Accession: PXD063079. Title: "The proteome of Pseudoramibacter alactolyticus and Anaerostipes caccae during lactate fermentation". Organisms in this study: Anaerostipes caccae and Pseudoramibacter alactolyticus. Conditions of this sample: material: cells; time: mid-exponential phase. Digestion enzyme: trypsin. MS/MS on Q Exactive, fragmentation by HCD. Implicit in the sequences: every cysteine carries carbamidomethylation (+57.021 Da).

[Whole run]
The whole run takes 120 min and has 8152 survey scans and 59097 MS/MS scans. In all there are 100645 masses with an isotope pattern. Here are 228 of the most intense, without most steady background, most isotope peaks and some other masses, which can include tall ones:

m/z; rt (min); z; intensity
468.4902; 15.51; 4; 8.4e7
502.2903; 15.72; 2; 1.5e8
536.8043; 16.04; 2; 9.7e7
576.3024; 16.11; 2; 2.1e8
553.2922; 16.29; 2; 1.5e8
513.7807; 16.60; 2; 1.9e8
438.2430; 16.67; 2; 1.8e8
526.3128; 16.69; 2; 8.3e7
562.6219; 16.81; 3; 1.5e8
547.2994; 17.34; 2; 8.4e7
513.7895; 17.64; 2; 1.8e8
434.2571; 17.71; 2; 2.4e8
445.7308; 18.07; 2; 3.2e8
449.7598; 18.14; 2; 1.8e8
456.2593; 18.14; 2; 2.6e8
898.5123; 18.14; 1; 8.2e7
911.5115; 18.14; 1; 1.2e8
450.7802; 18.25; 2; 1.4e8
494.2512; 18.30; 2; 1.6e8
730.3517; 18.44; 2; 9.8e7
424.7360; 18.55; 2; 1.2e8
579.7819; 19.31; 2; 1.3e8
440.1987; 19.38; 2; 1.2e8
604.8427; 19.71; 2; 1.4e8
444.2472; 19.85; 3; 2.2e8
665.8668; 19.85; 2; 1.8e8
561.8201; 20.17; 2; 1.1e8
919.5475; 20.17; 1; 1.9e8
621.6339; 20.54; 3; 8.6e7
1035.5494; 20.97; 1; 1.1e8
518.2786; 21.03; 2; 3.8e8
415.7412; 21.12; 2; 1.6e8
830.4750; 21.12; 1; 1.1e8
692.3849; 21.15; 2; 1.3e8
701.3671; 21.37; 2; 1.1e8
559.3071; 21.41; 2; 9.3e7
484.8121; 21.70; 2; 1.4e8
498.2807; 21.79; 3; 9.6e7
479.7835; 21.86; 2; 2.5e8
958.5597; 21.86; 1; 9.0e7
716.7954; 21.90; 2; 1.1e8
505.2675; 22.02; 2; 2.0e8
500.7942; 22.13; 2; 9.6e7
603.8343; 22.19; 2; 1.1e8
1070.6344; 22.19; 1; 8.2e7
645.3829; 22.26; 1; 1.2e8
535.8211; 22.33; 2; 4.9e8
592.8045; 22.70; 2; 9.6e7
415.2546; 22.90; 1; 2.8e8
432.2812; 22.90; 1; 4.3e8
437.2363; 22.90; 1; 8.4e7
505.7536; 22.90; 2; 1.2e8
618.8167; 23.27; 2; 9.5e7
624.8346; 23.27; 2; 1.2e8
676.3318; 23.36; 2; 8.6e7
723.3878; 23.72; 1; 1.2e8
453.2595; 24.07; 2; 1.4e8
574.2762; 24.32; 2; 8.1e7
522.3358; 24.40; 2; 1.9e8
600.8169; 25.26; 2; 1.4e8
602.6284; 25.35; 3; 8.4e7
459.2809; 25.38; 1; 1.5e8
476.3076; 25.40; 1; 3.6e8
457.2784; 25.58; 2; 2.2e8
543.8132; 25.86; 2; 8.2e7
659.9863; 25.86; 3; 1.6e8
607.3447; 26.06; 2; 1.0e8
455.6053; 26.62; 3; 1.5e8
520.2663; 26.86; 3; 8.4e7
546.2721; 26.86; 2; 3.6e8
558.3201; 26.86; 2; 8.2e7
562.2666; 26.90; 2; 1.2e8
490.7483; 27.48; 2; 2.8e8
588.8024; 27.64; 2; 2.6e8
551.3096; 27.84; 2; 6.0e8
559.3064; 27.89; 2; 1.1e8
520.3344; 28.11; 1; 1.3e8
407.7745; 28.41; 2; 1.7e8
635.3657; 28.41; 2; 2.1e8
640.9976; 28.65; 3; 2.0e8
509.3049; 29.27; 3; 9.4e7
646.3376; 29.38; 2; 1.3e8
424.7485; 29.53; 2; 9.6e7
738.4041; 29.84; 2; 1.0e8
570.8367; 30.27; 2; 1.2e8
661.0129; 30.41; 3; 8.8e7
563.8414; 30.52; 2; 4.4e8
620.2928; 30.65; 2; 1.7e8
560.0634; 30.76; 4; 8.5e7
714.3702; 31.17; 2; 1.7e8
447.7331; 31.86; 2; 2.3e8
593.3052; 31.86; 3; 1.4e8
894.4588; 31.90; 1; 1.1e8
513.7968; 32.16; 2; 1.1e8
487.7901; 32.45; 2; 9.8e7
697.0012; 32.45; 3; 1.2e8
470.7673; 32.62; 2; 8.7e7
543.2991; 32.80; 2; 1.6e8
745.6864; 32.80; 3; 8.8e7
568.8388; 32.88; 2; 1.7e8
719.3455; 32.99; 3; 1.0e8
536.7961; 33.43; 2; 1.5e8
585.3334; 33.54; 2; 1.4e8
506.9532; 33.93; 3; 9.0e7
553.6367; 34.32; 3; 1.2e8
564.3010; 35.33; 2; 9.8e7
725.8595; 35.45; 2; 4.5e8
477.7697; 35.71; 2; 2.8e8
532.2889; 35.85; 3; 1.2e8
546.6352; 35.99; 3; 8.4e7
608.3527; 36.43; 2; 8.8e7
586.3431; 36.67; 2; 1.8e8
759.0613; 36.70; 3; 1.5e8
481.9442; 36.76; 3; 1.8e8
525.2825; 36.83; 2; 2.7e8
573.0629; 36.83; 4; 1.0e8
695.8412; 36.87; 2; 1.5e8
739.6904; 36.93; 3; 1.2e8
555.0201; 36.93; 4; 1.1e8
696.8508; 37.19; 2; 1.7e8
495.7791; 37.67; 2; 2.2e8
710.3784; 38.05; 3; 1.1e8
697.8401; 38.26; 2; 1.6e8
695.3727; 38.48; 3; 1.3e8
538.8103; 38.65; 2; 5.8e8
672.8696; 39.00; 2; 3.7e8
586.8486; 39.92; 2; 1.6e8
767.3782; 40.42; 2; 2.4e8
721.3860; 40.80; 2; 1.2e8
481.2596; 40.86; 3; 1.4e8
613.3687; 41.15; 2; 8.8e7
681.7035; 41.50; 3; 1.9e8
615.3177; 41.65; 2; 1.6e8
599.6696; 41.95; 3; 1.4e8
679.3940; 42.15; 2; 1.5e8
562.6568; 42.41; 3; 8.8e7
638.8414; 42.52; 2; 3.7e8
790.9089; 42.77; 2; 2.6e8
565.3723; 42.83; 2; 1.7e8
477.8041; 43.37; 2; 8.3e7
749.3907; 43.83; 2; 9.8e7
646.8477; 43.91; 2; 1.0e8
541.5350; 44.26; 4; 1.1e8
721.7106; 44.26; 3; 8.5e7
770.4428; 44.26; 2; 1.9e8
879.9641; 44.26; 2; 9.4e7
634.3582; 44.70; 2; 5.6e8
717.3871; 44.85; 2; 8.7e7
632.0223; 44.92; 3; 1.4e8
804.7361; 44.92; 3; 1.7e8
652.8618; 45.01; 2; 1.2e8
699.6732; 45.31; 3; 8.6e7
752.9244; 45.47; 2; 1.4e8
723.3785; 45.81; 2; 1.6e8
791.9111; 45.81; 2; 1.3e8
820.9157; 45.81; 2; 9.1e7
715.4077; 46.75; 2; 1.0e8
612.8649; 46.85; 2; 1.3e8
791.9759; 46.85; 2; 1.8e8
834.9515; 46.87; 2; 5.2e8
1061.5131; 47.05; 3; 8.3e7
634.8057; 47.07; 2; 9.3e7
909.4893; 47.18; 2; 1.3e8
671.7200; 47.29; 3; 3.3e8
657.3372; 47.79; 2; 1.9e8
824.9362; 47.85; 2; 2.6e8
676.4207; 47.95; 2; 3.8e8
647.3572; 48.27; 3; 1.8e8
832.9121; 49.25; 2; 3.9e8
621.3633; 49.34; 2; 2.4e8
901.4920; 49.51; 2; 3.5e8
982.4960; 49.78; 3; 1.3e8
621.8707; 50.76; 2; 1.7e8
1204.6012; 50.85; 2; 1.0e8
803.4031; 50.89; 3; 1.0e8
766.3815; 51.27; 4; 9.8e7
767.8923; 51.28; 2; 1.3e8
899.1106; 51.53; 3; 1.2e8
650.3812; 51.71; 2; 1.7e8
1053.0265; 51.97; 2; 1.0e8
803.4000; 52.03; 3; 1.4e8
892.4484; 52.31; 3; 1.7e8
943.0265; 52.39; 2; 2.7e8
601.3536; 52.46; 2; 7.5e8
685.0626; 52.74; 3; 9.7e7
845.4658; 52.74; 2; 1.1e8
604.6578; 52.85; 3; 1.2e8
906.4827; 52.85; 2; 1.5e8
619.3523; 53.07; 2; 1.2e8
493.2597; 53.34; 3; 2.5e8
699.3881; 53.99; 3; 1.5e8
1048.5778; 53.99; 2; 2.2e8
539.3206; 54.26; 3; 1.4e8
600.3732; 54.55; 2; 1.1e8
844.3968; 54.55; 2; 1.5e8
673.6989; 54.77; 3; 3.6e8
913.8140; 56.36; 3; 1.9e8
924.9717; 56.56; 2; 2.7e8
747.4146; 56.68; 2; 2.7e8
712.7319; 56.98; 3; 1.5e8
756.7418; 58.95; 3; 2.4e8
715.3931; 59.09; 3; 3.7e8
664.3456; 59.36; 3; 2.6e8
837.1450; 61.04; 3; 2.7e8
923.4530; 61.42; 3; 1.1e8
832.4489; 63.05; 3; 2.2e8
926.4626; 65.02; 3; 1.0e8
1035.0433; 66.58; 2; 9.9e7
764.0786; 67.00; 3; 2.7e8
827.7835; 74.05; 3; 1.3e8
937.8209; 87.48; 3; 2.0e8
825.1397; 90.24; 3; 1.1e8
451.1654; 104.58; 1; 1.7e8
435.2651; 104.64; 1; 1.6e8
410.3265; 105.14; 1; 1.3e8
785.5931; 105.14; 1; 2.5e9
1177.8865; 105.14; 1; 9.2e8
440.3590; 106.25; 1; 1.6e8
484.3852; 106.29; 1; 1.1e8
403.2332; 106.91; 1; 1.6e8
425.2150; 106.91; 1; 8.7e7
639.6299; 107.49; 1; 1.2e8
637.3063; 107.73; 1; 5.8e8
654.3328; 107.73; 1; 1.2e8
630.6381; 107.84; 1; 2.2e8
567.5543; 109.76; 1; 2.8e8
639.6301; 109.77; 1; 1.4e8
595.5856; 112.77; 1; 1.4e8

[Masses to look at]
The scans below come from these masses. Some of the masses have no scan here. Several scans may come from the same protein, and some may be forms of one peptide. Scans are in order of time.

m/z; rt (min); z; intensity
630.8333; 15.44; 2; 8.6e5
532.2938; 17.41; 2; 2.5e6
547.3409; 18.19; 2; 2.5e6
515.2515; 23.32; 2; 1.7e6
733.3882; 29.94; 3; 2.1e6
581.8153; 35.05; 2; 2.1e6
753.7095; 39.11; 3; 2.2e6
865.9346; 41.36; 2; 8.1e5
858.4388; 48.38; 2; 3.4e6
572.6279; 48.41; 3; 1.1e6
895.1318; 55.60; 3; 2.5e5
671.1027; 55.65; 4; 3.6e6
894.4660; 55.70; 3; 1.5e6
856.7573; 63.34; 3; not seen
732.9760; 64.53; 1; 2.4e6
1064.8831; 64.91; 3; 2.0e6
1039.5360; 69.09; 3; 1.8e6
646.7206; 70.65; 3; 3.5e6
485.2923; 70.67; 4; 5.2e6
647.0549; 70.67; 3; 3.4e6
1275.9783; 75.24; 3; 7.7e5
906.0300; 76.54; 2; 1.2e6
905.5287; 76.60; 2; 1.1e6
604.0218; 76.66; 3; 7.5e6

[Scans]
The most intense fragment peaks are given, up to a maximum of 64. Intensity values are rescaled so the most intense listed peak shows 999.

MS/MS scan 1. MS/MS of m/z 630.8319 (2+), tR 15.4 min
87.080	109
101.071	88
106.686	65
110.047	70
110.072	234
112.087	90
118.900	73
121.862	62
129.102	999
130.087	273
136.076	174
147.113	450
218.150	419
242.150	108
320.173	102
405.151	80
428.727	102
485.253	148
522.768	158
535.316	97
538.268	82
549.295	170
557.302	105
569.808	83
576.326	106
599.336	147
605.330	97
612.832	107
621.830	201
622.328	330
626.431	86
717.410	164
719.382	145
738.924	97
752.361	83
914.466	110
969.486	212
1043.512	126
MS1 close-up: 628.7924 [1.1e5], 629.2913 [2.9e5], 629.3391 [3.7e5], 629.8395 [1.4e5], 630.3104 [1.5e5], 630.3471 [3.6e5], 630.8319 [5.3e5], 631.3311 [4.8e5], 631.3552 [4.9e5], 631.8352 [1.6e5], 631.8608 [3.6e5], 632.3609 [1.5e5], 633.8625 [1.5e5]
Assignment: YKDHGTVLEAK (0.80); another sequence or form (0.20)
Protein: Transcriptional regulator, AsnC family (ANACAC_02011, B0MEL6, Anaerostipes caccae), if the peptide is right
Fragment matches: 147.11 [y1]; 218.15 [y2]; 717.41 [y7]; 969.49 [y9]; 485.25 [y9++]; 549.30 [y10++]; 914.47 [b8]; 1043.51 [b9]; 129.10 [y1-H2O]; 130.09 [y1-NH3]; 621.83 [p-H2O++]; 622.33 [p-NH3++]; 110.07 [imm H]; 136.08 [imm Y]

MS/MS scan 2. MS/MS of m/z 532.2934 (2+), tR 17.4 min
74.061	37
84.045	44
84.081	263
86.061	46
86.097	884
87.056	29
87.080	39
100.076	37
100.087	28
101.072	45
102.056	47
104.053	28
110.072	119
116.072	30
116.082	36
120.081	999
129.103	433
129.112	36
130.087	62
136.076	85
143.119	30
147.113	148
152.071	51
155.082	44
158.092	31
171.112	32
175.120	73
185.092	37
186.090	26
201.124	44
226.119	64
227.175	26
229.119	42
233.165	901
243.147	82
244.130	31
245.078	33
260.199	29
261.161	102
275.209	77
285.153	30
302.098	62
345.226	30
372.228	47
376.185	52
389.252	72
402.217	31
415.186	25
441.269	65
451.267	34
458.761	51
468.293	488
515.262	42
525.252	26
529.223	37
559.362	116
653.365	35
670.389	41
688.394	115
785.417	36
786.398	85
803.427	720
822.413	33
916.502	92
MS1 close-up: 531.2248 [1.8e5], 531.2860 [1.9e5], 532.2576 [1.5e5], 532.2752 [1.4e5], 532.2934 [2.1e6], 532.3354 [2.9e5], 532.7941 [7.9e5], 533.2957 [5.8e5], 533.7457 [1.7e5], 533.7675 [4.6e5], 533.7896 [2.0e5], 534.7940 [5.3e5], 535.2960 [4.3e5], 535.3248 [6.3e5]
Assignment: FIDEGLNKK (0.99)
Protein: CTP synthase (pyrG, B0MBE2, Anaerostipes caccae)
Fragment matches: 147.11 [y1]; 275.21 [y2]; 389.25 [y3]; 559.36 [y5]; 688.39 [y6]; 803.43 [y7]; 402.22 [y7++]; 458.76 [y8++]; 261.16 [b2]; 376.19 [b3]; 129.10 [y1-H2O]; 130.09 [y1-NH3]; 372.23 [y3-NH3]; 670.39 [y6-H2O]; 785.42 [y7-H2O]; 786.40 [y7-NH3]; 243.15 [b2-H2O]; 233.17 [a2]; 143.12 [internal GL-CO]; 171.11 [internal GL]; 201.12 [internal ID-CO]; 229.12 [internal ID]; 245.08 [internal DE]; 302.10 [internal DEG]; 415.19 [internal IDEG]; 84.05 [imm E-H2O]; 84.08 [imm K-NH3]; 86.10 [imm L/I]; 87.06 [imm N]; 102.06 [imm E]; 120.08 [imm F]

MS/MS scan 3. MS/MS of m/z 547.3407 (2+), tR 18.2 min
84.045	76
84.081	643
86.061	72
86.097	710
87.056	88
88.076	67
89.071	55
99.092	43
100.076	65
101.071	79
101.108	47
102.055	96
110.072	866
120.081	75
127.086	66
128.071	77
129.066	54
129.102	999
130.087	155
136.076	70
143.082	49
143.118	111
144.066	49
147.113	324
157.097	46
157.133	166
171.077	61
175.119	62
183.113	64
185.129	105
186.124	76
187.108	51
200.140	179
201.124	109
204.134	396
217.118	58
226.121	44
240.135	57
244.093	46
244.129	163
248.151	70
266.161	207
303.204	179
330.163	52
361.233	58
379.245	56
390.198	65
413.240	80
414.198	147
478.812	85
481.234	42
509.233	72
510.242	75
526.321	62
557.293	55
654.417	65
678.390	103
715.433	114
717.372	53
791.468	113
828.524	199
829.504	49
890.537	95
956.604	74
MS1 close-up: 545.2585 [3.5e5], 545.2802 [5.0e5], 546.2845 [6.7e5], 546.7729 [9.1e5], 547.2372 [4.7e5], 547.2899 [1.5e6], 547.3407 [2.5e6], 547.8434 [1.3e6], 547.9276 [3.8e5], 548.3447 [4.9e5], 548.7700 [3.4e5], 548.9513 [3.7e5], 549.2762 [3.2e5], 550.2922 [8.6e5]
Assignment: HKIEVALVGK (0.99)
Protein: CTP synthase (pyrG, B0MBE2, Anaerostipes caccae)
Fragment matches: 147.11 [y1]; 204.13 [y2]; 303.20 [y3]; 715.43 [y7]; 828.52 [y8]; 956.60 [y9]; 478.81 [y9++]; 266.16 [b2]; 379.25 [b3]; 678.39 [b6]; 791.47 [b7]; 890.54 [b8]; 129.10 [y1-H2O]; 130.09 [y1-NH3]; 186.12 [y2-H2O]; 187.11 [y2-NH3]; 248.15 [b2-H2O]; 361.23 [b3-H2O]; 157.10 [internal VG]; 157.13 [internal AL-CO]; 185.13 [internal AL]; 413.24 [internal IEVA]; 84.05 [imm E-H2O]; 84.08 [imm K-NH3]; 86.10 [imm L/I]; 101.11 [imm K]; 102.06 [imm E]; 110.07 [imm H]

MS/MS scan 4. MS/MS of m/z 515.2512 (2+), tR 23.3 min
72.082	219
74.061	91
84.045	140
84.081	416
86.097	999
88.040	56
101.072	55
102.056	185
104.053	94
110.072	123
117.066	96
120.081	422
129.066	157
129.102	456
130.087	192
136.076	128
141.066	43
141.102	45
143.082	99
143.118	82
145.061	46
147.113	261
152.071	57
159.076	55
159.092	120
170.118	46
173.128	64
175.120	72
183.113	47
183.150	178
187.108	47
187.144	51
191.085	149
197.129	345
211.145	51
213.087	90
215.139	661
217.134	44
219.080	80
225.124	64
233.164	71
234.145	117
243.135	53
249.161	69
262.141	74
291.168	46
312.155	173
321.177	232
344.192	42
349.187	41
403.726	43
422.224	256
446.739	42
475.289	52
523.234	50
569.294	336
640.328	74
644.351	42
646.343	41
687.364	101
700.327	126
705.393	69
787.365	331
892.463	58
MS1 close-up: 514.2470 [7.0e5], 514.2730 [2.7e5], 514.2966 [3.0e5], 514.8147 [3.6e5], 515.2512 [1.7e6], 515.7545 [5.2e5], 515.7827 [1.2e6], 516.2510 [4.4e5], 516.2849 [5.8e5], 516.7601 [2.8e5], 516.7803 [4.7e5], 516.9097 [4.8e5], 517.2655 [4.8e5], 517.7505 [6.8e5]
Assignment: EISMFTSSK (0.99)
Protein: Transcriptional regulator, AsnC family (ANACAC_02011, B0MEL6, Anaerostipes caccae)
Fragment matches: 147.11 [y1]; 234.15 [y2]; 321.18 [y3]; 422.22 [y4]; 569.29 [y5]; 700.33 [y6]; 787.37 [y7]; 243.14 [b2]; 129.10 [y1-H2O]; 130.09 [y1-NH3]; 225.12 [b2-H2O]; 312.16 [b3-H2O]; 102.06 [a1]; 215.14 [a2]; 191.09 [internal SM-CO]; 219.08 [internal SM]; 74.06 [imm T]; 84.05 [imm E-H2O]; 84.08 [imm K-NH3]; 86.10 [imm L/I]; 104.05 [imm M]; 120.08 [imm F]

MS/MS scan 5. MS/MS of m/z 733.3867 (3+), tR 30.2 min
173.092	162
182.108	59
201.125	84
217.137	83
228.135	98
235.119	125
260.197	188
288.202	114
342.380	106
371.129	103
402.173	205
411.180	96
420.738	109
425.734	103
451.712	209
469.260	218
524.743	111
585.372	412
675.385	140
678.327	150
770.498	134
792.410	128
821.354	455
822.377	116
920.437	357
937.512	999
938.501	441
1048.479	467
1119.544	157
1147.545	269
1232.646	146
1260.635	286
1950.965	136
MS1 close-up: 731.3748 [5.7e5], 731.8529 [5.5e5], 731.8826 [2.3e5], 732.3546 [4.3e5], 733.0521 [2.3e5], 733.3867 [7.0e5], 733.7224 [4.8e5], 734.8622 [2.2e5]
Assignment: RGDYGGNTVQVIPHVTNEIK at M+1 (0.90)
Protein: CTP synthase (pyrG, B0MBE2, Anaerostipes caccae)
Fragment matches: 260.20 [y2]; 420.74 [y7++]; 937.51 [y8]; 469.26 [y8++]; 821.35 [b8]; 411.18 [b8++]; 920.44 [b9]; 1048.48 [b10]; 524.74 [b10++]; 1147.55 [b11]; 1260.64 [b12]; 402.17 [b8-H2O++]; 451.71 [b9-H2O++]; 1232.65 [a12]; 201.13 [internal TV]; 228.14 [internal VQ]; 235.12 [internal PH]

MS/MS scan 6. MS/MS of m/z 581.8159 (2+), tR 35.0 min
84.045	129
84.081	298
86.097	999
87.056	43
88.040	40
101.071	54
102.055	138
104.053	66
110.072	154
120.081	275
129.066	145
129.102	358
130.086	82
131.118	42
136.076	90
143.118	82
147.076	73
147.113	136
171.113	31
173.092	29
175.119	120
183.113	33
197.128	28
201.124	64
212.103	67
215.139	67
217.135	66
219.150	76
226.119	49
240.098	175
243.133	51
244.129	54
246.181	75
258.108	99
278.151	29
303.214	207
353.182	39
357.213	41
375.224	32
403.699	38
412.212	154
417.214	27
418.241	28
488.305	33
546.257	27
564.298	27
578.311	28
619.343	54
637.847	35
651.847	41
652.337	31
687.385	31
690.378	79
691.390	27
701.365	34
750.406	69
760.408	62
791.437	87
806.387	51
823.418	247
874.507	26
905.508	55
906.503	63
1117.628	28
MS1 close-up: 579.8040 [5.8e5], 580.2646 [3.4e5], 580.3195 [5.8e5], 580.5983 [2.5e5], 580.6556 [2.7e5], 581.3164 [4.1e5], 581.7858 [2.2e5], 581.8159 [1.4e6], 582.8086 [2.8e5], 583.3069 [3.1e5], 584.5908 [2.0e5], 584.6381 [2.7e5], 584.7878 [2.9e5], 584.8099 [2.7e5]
Assignment: EQLTAMIEVK at M+1 (0.99)
Protein: Transcriptional regulator, AsnC family (ANACAC_02011, B0MEL6, Anaerostipes caccae)
Fragment matches: 147.11 [y1]; 246.18 [y2]; 375.22 [y3]; 488.31 [y4]; 619.34 [y5]; 690.38 [y6]; 791.44 [y7]; 258.11 [b2]; 129.10 [y1-H2O]; 130.09 [y1-NH3]; 357.21 [y3-H2O]; 240.10 [b2-H2O]; 353.18 [b3-H2O]; 102.06 [a1]; 417.21 [internal LTAM]; 84.05 [imm E-H2O]; 84.08 [imm K-NH3]; 86.10 [imm L/I]; 101.07 [imm Q]; 104.05 [imm M]

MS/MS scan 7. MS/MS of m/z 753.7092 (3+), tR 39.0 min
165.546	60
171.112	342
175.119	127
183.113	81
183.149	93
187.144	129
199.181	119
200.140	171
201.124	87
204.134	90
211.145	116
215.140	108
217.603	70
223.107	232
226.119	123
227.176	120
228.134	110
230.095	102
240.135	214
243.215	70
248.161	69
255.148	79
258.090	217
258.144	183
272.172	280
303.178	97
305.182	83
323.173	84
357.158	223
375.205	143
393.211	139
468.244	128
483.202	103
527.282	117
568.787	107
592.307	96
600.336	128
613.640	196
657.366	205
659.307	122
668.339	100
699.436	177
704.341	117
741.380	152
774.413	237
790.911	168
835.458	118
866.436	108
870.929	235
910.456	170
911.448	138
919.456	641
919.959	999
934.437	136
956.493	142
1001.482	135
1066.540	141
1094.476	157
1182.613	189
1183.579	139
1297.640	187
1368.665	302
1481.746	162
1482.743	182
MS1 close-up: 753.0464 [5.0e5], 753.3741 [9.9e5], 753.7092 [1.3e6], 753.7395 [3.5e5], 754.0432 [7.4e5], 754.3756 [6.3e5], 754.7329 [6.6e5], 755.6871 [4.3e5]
Assignment: LGSYPCVLADGSKAEELYGTK at M+1 (0.99)
Protein: CTP synthase (pyrG, B0MBE2, Anaerostipes caccae)
Fragment matches: 248.16 [y2]; 305.18 [y3]; 468.24 [y4]; 910.46 [y8]; 1182.61 [y11]; 1297.64 [y12]; 1368.67 [y13]; 1481.75 [y14]; 741.38 [y14++]; 790.91 [y15++]; 870.93 [y16++]; 919.46 [y17++]; 171.11 [b2]; 258.14 [b3]; 240.14 [b3-H2O]; 357.16 [internal PCV]; 919.96 [y17++ isotope]; 1482.74 [y14 isotope]

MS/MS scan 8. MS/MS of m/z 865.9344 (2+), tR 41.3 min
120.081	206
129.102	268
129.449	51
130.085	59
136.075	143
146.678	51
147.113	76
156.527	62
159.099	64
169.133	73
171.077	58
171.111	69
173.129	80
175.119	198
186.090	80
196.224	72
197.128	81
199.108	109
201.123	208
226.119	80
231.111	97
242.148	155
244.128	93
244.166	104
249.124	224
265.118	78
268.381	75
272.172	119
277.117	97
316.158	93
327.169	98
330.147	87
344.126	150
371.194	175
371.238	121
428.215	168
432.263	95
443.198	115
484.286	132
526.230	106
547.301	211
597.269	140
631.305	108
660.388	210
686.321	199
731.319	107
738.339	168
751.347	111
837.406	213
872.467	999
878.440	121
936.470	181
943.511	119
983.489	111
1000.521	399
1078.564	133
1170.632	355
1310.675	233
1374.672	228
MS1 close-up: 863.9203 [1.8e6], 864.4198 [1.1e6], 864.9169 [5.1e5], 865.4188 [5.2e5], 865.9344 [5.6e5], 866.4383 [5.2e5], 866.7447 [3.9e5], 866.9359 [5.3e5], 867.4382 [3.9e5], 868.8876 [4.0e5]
Assignment: DLQGM[Oxidation]GIQPDILVCR (0.99)
Protein: CTP synthase (pyrG, B0MBE2, Anaerostipes caccae)
Fragment matches: 175.12 [y1]; 547.30 [y4]; 660.39 [y5]; 872.47 [y7]; 1000.52 [y8]; 1170.63 [y10]; 1374.67 [y12]; 428.22 [y7-NH3++]; 983.49 [y8-NH3]; 201.12 [a2]

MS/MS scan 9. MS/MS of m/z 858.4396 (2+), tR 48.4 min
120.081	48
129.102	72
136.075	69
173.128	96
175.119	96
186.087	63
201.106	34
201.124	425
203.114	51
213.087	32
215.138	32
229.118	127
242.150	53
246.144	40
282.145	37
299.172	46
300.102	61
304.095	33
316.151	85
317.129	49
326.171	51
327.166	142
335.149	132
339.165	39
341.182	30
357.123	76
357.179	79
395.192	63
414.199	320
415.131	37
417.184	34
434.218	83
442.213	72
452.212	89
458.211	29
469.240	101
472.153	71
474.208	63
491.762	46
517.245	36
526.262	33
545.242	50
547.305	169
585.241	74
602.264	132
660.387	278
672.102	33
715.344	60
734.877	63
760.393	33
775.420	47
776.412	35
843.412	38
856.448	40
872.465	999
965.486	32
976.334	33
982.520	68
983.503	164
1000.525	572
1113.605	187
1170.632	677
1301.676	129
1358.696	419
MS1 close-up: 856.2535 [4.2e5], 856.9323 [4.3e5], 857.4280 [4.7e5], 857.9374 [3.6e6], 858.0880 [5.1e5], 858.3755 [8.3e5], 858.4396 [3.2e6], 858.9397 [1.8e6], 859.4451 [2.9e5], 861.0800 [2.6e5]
Assignment: DLQGMGIQPDILVCR at M+1 (0.99)
Protein: CTP synthase (pyrG, B0MBE2, Anaerostipes caccae)
Fragment matches: 175.12 [y1]; 335.15 [y2]; 434.22 [y3]; 547.31 [y4]; 660.39 [y5]; 775.42 [y6]; 872.47 [y7]; 1000.53 [y8]; 1113.61 [y9]; 1170.63 [y10]; 1301.68 [y11]; 1358.70 [y12]; 229.12 [b2]; 357.18 [b3]; 414.20 [b4]; 545.24 [b5]; 602.26 [b6]; 715.34 [b7]; 843.41 [b8]; 982.52 [y8-H2O]; 983.50 [y8-NH3]; 491.76 [y8-H2O++]; 734.88 [y13-H2O++]; 339.17 [b3-H2O]; 585.24 [b6-NH3]; 201.12 [a2]; 517.25 [a5]; 186.09 [internal QG]; 213.09 [internal PD]; 242.15 [internal LQ]; 299.17 [internal LQG]; 317.13 [internal QGM]; 326.17 [internal PDI]

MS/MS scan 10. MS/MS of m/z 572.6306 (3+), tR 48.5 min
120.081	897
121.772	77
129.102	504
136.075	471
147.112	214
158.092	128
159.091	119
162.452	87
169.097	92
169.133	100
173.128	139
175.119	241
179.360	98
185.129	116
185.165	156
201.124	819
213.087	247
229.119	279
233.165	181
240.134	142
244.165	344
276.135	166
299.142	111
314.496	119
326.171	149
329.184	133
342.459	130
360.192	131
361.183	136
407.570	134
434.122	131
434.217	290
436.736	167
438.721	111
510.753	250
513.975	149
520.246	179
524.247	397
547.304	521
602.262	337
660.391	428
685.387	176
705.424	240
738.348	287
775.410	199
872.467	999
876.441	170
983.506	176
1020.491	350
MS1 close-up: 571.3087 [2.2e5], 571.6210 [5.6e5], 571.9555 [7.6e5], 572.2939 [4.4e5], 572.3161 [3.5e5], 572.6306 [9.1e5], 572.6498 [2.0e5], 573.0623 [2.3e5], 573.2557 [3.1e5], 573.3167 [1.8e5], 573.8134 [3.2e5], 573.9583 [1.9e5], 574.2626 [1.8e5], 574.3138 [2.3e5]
Assignment: DLQGMGIQPDILVCR at M+1 (0.99)
Protein: CTP synthase (pyrG, B0MBE2, Anaerostipes caccae)
Fragment matches: 175.12 [y1]; 434.22 [y3]; 547.30 [y4]; 660.39 [y5]; 775.41 [y6]; 872.47 [y7]; 436.74 [y7++]; 229.12 [b2]; 602.26 [b6]; 158.09 [y1-NH3]; 983.51 [y8-NH3]; 201.12 [a2]; 329.18 [a3]; 326.17 [internal PDI]

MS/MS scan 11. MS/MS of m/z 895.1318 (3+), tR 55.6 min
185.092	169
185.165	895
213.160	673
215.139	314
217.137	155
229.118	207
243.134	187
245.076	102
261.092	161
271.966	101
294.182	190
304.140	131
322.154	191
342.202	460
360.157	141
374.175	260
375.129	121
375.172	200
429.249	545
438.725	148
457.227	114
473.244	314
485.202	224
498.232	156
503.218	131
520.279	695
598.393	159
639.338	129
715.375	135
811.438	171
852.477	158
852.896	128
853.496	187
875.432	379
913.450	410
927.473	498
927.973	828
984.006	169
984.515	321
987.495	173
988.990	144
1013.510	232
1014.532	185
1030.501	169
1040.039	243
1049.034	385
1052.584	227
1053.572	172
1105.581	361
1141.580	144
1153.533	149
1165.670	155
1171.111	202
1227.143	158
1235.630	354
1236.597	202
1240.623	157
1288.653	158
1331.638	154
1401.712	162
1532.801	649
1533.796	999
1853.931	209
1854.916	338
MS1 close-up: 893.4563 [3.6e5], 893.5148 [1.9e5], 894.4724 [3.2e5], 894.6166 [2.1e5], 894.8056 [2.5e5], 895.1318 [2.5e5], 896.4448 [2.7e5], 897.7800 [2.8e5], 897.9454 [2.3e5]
Assignment: IVEMIEIPSHPFFLATQ[Deamidated]AHPEFK at M+1 (0.80); IVEMIEIPSHPFFLATQAHPEFK at M+2 (0.10)
Protein: CTP synthase (pyrG, B0MBE2, Anaerostipes caccae)
Fragment matches for the leading candidate: 294.18 [y2]; 520.28 [y4]; 1533.80 [y13]; 1854.92 [y16]; 927.97 [y16++]; 984.52 [y17++]; 1049.03 [y18++]; 1105.58 [y19++]; 1171.11 [y20++]; 1235.63 [y21++]; 213.16 [b2]; 342.20 [b3]; 473.24 [b4]; 715.38 [b6]; 1013.51 [b18++]; 639.34 [y5-H2O]; 1040.04 [y18-H2O++]; 185.17 [a2]; 185.09 [internal PS]; 215.14 [internal IE-CO]; 229.12 [internal VE]; 243.13 [internal IE]; 261.09 [internal EM]; 304.14 [internal PSH-H2O]; 322.15 [internal PSH]; 374.18 [internal EMI]; 503.22 [internal EMIE]

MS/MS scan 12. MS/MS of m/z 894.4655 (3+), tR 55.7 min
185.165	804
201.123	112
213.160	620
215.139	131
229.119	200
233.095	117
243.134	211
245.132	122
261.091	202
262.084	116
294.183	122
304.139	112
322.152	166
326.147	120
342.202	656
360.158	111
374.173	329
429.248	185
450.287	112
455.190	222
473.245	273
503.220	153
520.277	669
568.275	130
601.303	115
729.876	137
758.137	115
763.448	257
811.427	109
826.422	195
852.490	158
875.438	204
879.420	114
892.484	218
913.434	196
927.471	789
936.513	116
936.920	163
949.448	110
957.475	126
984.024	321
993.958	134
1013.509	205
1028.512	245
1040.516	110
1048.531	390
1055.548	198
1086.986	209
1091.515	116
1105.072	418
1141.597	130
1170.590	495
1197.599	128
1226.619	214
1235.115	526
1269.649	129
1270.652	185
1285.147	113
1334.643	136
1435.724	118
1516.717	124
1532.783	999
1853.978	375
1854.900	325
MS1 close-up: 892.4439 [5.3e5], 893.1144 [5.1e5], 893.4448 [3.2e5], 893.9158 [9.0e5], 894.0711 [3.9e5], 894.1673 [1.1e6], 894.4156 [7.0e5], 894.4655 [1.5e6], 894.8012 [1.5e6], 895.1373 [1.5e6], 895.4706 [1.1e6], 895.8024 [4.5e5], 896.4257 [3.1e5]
Assignment: IVEMIEIPSHPFFLATQAHPEFK (0.99)
Protein: CTP synthase (pyrG, B0MBE2, Anaerostipes caccae)
Fragment matches: 294.18 [y2]; 520.28 [y4]; 957.48 [y8]; 1028.51 [y9]; 1141.60 [y10]; 1435.72 [y12]; 1532.78 [y13]; 927.47 [y16++]; 984.02 [y17++]; 1048.53 [y18++]; 1105.07 [y19++]; 1170.59 [y20++]; 1235.12 [y21++]; 213.16 [b2]; 342.20 [b3]; 473.25 [b4]; 1270.65 [y11-H2O]; 826.42 [y14-H2O++]; 1226.62 [y21-NH3++]; 185.17 [a2]; 201.12 [internal VE-CO]; 215.14 [internal IE-CO]; 229.12 [internal VE]; 233.10 [internal EM-CO]; 243.13 [internal IE]; 245.13 [internal MI]; 261.09 [internal EM]; 304.14 [internal PSH-H2O]; 322.15 [internal PSH]; 360.16 [internal VEM]; 374.17 [internal EMI]; 503.22 [internal EMIE]

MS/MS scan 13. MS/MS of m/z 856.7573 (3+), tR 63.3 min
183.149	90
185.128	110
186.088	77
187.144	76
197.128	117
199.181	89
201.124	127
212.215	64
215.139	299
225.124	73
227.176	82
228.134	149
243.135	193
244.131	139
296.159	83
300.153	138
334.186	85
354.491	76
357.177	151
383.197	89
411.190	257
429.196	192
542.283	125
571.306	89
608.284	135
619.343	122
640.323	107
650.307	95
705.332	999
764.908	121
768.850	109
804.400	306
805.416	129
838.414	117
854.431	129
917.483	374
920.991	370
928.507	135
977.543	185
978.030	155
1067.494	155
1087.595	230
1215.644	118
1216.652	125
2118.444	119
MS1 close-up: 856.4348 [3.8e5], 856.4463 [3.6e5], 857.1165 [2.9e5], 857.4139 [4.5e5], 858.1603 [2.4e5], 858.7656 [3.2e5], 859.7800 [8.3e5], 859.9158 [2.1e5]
Assignment: VSSYNVDEMLGGVQGIIVPGGFGDR at M+2 (0.55); VSSYNVDEMLGGVQ[Deamidated]GIIVPGGFGDR at M+1 (0.15); VSSYN[Deamidated]VDEMLGGVQGIIVPGGFGDR at M+1 (0.15)
Protein: CTP synthase (pyrG, B0MBE2, Anaerostipes caccae)
Fragment matches for the leading candidate: 608.28 [y6]; 705.33 [y7]; 804.40 [y8]; 917.48 [y9]; 1087.60 [y11]; 1215.64 [y12]; 650.31 [b6]; 228.13 [internal LGG]; 1216.65 [y12 isotope]

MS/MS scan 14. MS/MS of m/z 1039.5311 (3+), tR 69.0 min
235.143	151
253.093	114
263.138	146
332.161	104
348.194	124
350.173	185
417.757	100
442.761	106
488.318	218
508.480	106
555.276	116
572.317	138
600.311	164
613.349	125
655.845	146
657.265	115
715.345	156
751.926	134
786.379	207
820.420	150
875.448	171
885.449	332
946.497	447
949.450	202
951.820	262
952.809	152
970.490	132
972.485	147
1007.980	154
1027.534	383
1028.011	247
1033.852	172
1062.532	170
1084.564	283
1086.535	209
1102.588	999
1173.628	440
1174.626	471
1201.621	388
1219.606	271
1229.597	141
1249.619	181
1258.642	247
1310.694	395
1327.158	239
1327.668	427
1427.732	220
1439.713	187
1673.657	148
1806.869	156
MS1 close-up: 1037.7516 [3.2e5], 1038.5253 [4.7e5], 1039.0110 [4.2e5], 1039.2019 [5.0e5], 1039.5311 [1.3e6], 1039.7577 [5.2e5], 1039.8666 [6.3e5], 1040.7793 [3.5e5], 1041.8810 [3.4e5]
Assignment: YVSLHDAYISVVESLEHAGVANSADVTIR at M+1 (0.99)
Protein: CTP synthase (pyrG, B0MBE2, Anaerostipes caccae)
Fragment matches: 488.32 [y4]; 875.45 [y8]; 946.50 [y9]; 1102.59 [y11]; 1173.63 [y12]; 1310.69 [y13]; 655.85 [y13++]; 1439.71 [y14]; 820.42 [y16++]; 1027.53 [y20++]; 1258.64 [y24++]; 1327.16 [y25++]; 951.82 [y27+++]; 263.14 [b2]; 350.17 [b3]; 600.31 [b5]; 715.35 [b6]; 786.38 [b7]; 949.45 [b8]; 1062.53 [b9]; 1084.56 [y11-H2O]; 1249.62 [y24-H2O++]; 332.16 [b3-H2O]; 235.14 [a2]; 572.32 [a5]; 253.09 [internal HD]; 348.19 [internal AYI]; 1174.63 [y12 isotope]; 1327.67 [y25++ isotope]

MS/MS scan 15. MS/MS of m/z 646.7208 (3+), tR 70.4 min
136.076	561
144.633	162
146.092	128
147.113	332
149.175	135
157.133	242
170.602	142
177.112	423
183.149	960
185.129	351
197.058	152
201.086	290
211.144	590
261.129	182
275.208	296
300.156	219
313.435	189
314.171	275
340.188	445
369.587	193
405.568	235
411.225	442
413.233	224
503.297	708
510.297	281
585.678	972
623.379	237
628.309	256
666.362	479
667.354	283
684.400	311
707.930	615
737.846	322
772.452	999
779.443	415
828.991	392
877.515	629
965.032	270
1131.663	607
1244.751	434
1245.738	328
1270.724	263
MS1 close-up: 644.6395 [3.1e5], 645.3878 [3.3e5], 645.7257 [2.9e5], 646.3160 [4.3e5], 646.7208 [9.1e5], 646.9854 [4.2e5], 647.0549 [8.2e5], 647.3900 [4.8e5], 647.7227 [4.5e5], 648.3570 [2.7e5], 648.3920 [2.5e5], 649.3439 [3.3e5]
Assignment: LAPLEAVLSTATHFVLKK (0.90)
Protein: Transcriptional regulator, AsnC family (ANACAC_02011, B0MEL6, Anaerostipes caccae)
Fragment matches: 147.11 [y1]; 275.21 [y2]; 1131.66 [y10]; 1244.75 [y11]; 707.93 [y13++]; 772.45 [y14++]; 828.99 [y15++]; 877.52 [y16++]; 185.13 [b2]; 157.13 [a2]; 300.16 [internal EAV]; 314.17 [internal LEA]; 340.19 [internal PLE]; 411.23 [internal APLE]; 510.30 [internal PLEAV]; 623.38 [internal PLEAVL]

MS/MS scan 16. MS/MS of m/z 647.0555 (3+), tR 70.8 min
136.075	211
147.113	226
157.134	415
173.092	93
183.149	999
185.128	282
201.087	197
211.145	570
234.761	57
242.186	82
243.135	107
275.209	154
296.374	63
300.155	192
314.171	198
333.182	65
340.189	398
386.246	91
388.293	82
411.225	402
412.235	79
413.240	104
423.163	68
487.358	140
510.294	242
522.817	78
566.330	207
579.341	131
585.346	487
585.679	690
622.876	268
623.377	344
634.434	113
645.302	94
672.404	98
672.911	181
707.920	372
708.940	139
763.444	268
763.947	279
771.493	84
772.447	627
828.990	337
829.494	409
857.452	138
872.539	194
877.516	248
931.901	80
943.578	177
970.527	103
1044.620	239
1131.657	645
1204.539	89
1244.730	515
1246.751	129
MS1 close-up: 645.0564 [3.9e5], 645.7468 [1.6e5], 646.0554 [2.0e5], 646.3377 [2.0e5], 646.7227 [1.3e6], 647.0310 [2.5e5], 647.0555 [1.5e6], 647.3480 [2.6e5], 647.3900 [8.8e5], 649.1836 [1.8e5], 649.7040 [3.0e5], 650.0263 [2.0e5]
Assignment: LAPLEAVLSTATHFVLKK at M+1 (0.99)
Protein: Transcriptional regulator, AsnC family (ANACAC_02011, B0MEL6, Anaerostipes caccae)
Fragment matches: 147.11 [y1]; 275.21 [y2]; 388.29 [y3]; 487.36 [y4]; 634.43 [y5]; 771.49 [y6]; 386.25 [y6++]; 872.54 [y7]; 943.58 [y8]; 1044.62 [y9]; 522.82 [y9++]; 1131.66 [y10]; 566.33 [y10++]; 1244.73 [y11]; 622.88 [y11++]; 672.40 [y12++]; 707.92 [y13++]; 772.45 [y14++]; 828.99 [y15++]; 877.52 [y16++]; 585.35 [y16+++]; 185.13 [b2]; 763.44 [y14-H2O++]; 763.95 [y14-NH3++]; 157.13 [a2]; 173.09 [internal TA]; 183.15 [internal PL-CO]; 201.09 [internal EA]; 211.15 [internal PL]; 242.19 [internal LK]; 243.14 [internal LE]; 300.16 [internal EAV]; 314.17 [internal LEA]; 340.19 [internal PLE]; 411.23 [internal APLE]; 413.24 [internal LEAV]; 510.29 [internal PLEAV]; 623.38 [internal PLEAVL]; 585.68 [y16+++ isotope]; 672.91 [y12++ isotope]; 829.49 [y15++ isotope]

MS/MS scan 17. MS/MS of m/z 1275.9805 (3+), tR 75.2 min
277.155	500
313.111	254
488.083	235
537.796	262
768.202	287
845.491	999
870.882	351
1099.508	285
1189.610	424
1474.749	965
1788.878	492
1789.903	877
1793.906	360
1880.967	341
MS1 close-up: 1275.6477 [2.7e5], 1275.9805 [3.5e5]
Assignment: FYRNEEATEQEVAIIEIGGTVGDIESQPFLEALR at M+2 (0.55); another sequence or form (0.45)
Protein: CTP synthase (pyrG, B0MBE2, Anaerostipes caccae), if the peptide is right
Fragment matches: 845.49 [y7]; 1189.61 [y10]; 1474.75 [y13]; 1788.88 [y17]; 1793.91 [b15]

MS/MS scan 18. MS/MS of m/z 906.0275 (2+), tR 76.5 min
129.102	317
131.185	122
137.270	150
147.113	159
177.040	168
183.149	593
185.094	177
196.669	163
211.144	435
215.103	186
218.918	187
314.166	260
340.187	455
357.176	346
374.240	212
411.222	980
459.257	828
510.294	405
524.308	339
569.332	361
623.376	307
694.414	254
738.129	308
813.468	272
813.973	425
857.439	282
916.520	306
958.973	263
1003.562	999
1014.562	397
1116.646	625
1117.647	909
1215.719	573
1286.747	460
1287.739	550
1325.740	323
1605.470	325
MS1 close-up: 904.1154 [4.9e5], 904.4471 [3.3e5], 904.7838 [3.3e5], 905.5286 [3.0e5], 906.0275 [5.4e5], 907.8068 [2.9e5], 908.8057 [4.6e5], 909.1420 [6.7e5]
Assignment: LAPLEAVLSTATHFVLK at M+1 (0.90)
Protein: Transcriptional regulator, AsnC family (ANACAC_02011, B0MEL6, Anaerostipes caccae)
Fragment matches: 147.11 [y1]; 916.52 [y8]; 1003.56 [y9]; 1116.65 [y10]; 1215.72 [y11]; 1286.75 [y12]; 813.47 [y15++]; 524.31 [b5]; 694.41 [b7]; 129.10 [y1-H2O]; 340.19 [internal PLE]; 411.22 [internal APLE]; 510.29 [internal PLEAV]; 623.38 [internal PLEAVL]; 813.97 [y15++ isotope]; 1117.65 [y10 isotope]

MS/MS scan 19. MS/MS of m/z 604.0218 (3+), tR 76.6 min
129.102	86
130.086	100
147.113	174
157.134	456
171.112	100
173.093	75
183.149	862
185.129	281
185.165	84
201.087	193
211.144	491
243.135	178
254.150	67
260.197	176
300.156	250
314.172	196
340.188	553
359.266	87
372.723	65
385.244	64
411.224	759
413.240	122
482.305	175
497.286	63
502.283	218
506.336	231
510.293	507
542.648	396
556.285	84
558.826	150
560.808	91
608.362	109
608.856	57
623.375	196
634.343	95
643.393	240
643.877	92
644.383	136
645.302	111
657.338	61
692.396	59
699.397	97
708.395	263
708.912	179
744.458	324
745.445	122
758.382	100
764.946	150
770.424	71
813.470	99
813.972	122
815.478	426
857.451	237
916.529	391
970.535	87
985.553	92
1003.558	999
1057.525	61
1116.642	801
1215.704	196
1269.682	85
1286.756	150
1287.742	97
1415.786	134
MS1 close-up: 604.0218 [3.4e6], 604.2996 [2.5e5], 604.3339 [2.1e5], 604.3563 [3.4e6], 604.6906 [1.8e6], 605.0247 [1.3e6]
Relative to scan 15, the neutral mass is about 128.10 Da lighter. The peaks in common include that scan's b2 and y1. Moved by the same mass, divided by the ion's charge: that scan's y10 to 1003.56 (y9 here), y11 to 1116.64 (y10 here), y13++ to 643.88 (y12++ here), y14++ to 708.40 (y13++ here), y15++ to 764.95 (y14++ here).
Assignment: LAPLEAVLSTATHFVLK (0.99)
Protein: Transcriptional regulator, AsnC family (ANACAC_02011, B0MEL6, Anaerostipes caccae)
Fragment matches: 147.11 [y1]; 260.20 [y2]; 359.27 [y3]; 506.34 [y4]; 643.39 [y5]; 372.72 [y6++]; 815.48 [y7]; 916.53 [y8]; 1003.56 [y9]; 502.28 [y9++]; 1116.64 [y10]; 558.83 [y10++]; 1215.70 [y11]; 608.36 [y11++]; 1286.76 [y12]; 643.88 [y12++]; 1415.79 [y13]; 708.40 [y13++]; 764.95 [y14++]; 510.29 [y14+++]; 813.47 [y15++]; 542.65 [y15+++]; 185.13 [b2]; 129.10 [y1-H2O]; 130.09 [y1-NH3]; 985.55 [y9-H2O]; 699.40 [y13-H2O++]; 157.13 [a2]; 171.11 [internal AV]; 173.09 [internal TA]; 183.15 [internal PL-CO]; 201.09 [internal EA]; 211.14 [internal PL]; 243.14 [internal LE]; 300.16 [internal EAV]; 314.17 [internal LEA]; 340.19 [internal PLE]; 411.22 [internal APLE]; 413.24 [internal LEAV]; 497.29 [internal HFVL]; 623.38 [internal PLEAVL]; 644.38 [y12++ isotope]; 813.97 [y15++ isotope]

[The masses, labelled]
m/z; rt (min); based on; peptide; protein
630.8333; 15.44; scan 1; YKDHGTVLEAK (uncertain); Transcriptional regulator, AsnC family (B0MEL6), if the peptide is right
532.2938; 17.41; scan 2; FIDEGLNKK; pyrG
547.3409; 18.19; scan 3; HKIEVALVGK; pyrG
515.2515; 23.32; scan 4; EISMFTSSK; Transcriptional regulator, AsnC family (B0MEL6)
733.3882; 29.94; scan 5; RGDYGGNTVQVIPHVTNEIK at M+1; pyrG
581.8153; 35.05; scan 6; EQLTAMIEVK at M+1; Transcriptional regulator, AsnC family (B0MEL6)
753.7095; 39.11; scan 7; LGSYPCVLADGSKAEELYGTK at M+1; pyrG
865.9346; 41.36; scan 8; DLQGM[Oxidation]GIQPDILVCR; pyrG
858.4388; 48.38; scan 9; DLQGMGIQPDILVCR at M+1; pyrG
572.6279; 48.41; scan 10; DLQGMGIQPDILVCR at M+1; pyrG
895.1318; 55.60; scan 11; IVEMIEIPSHPFFLATQ[Deamidated]AHPEFK at M+1 (uncertain); pyrG
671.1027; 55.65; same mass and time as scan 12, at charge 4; IVEMIEIPSHPFFLATQAHPEFK; pyrG
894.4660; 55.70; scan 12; IVEMIEIPSHPFFLATQAHPEFK; pyrG
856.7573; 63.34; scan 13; VSSYNVDEMLGGVQGIIVPGGFGDR at M+2 (uncertain); pyrG
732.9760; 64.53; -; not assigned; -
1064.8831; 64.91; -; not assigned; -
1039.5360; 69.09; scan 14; YVSLHDAYISVVESLEHAGVANSADVTIR at M+1; pyrG
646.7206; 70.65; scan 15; LAPLEAVLSTATHFVLKK; Transcriptional regulator, AsnC family (B0MEL6)
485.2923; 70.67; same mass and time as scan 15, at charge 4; LAPLEAVLSTATHFVLKK; Transcriptional regulator, AsnC family (B0MEL6)
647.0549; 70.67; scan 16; LAPLEAVLSTATHFVLKK at M+1; Transcriptional regulator, AsnC family (B0MEL6)
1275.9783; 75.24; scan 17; FYRNEEATEQEVAIIEIGGTVGDIESQPFLEALR at M+2 (uncertain); pyrG, if the peptide is right
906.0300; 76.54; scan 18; LAPLEAVLSTATHFVLK at M+1; Transcriptional regulator, AsnC family (B0MEL6)
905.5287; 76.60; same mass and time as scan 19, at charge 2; LAPLEAVLSTATHFVLK; Transcriptional regulator, AsnC family (B0MEL6)
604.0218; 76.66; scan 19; LAPLEAVLSTATHFVLK; Transcriptional regulator, AsnC family (B0MEL6)

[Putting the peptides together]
- Scans 2, 3, 5, 7, 8, 9, 10, 11, 12, 13 and 14: 8 peptides of CTP synthase (pyrG, B0MBE2, Anaerostipes caccae). These scans cover residues 79-87, 105-124, 199-213, 290-328, 335-359, 434-454 and 490-512 of its 536 residues. Scan 17 may belong here too.
- Scans 4, 6, 15, 16, 18 and 19: 4 peptides of Transcriptional regulator, AsnC family (ANACAC_02011, B0MEL6, Anaerostipes caccae). These scans cover residues 63-72 and 117-143 of its 164 residues. Scan 1 may belong here too.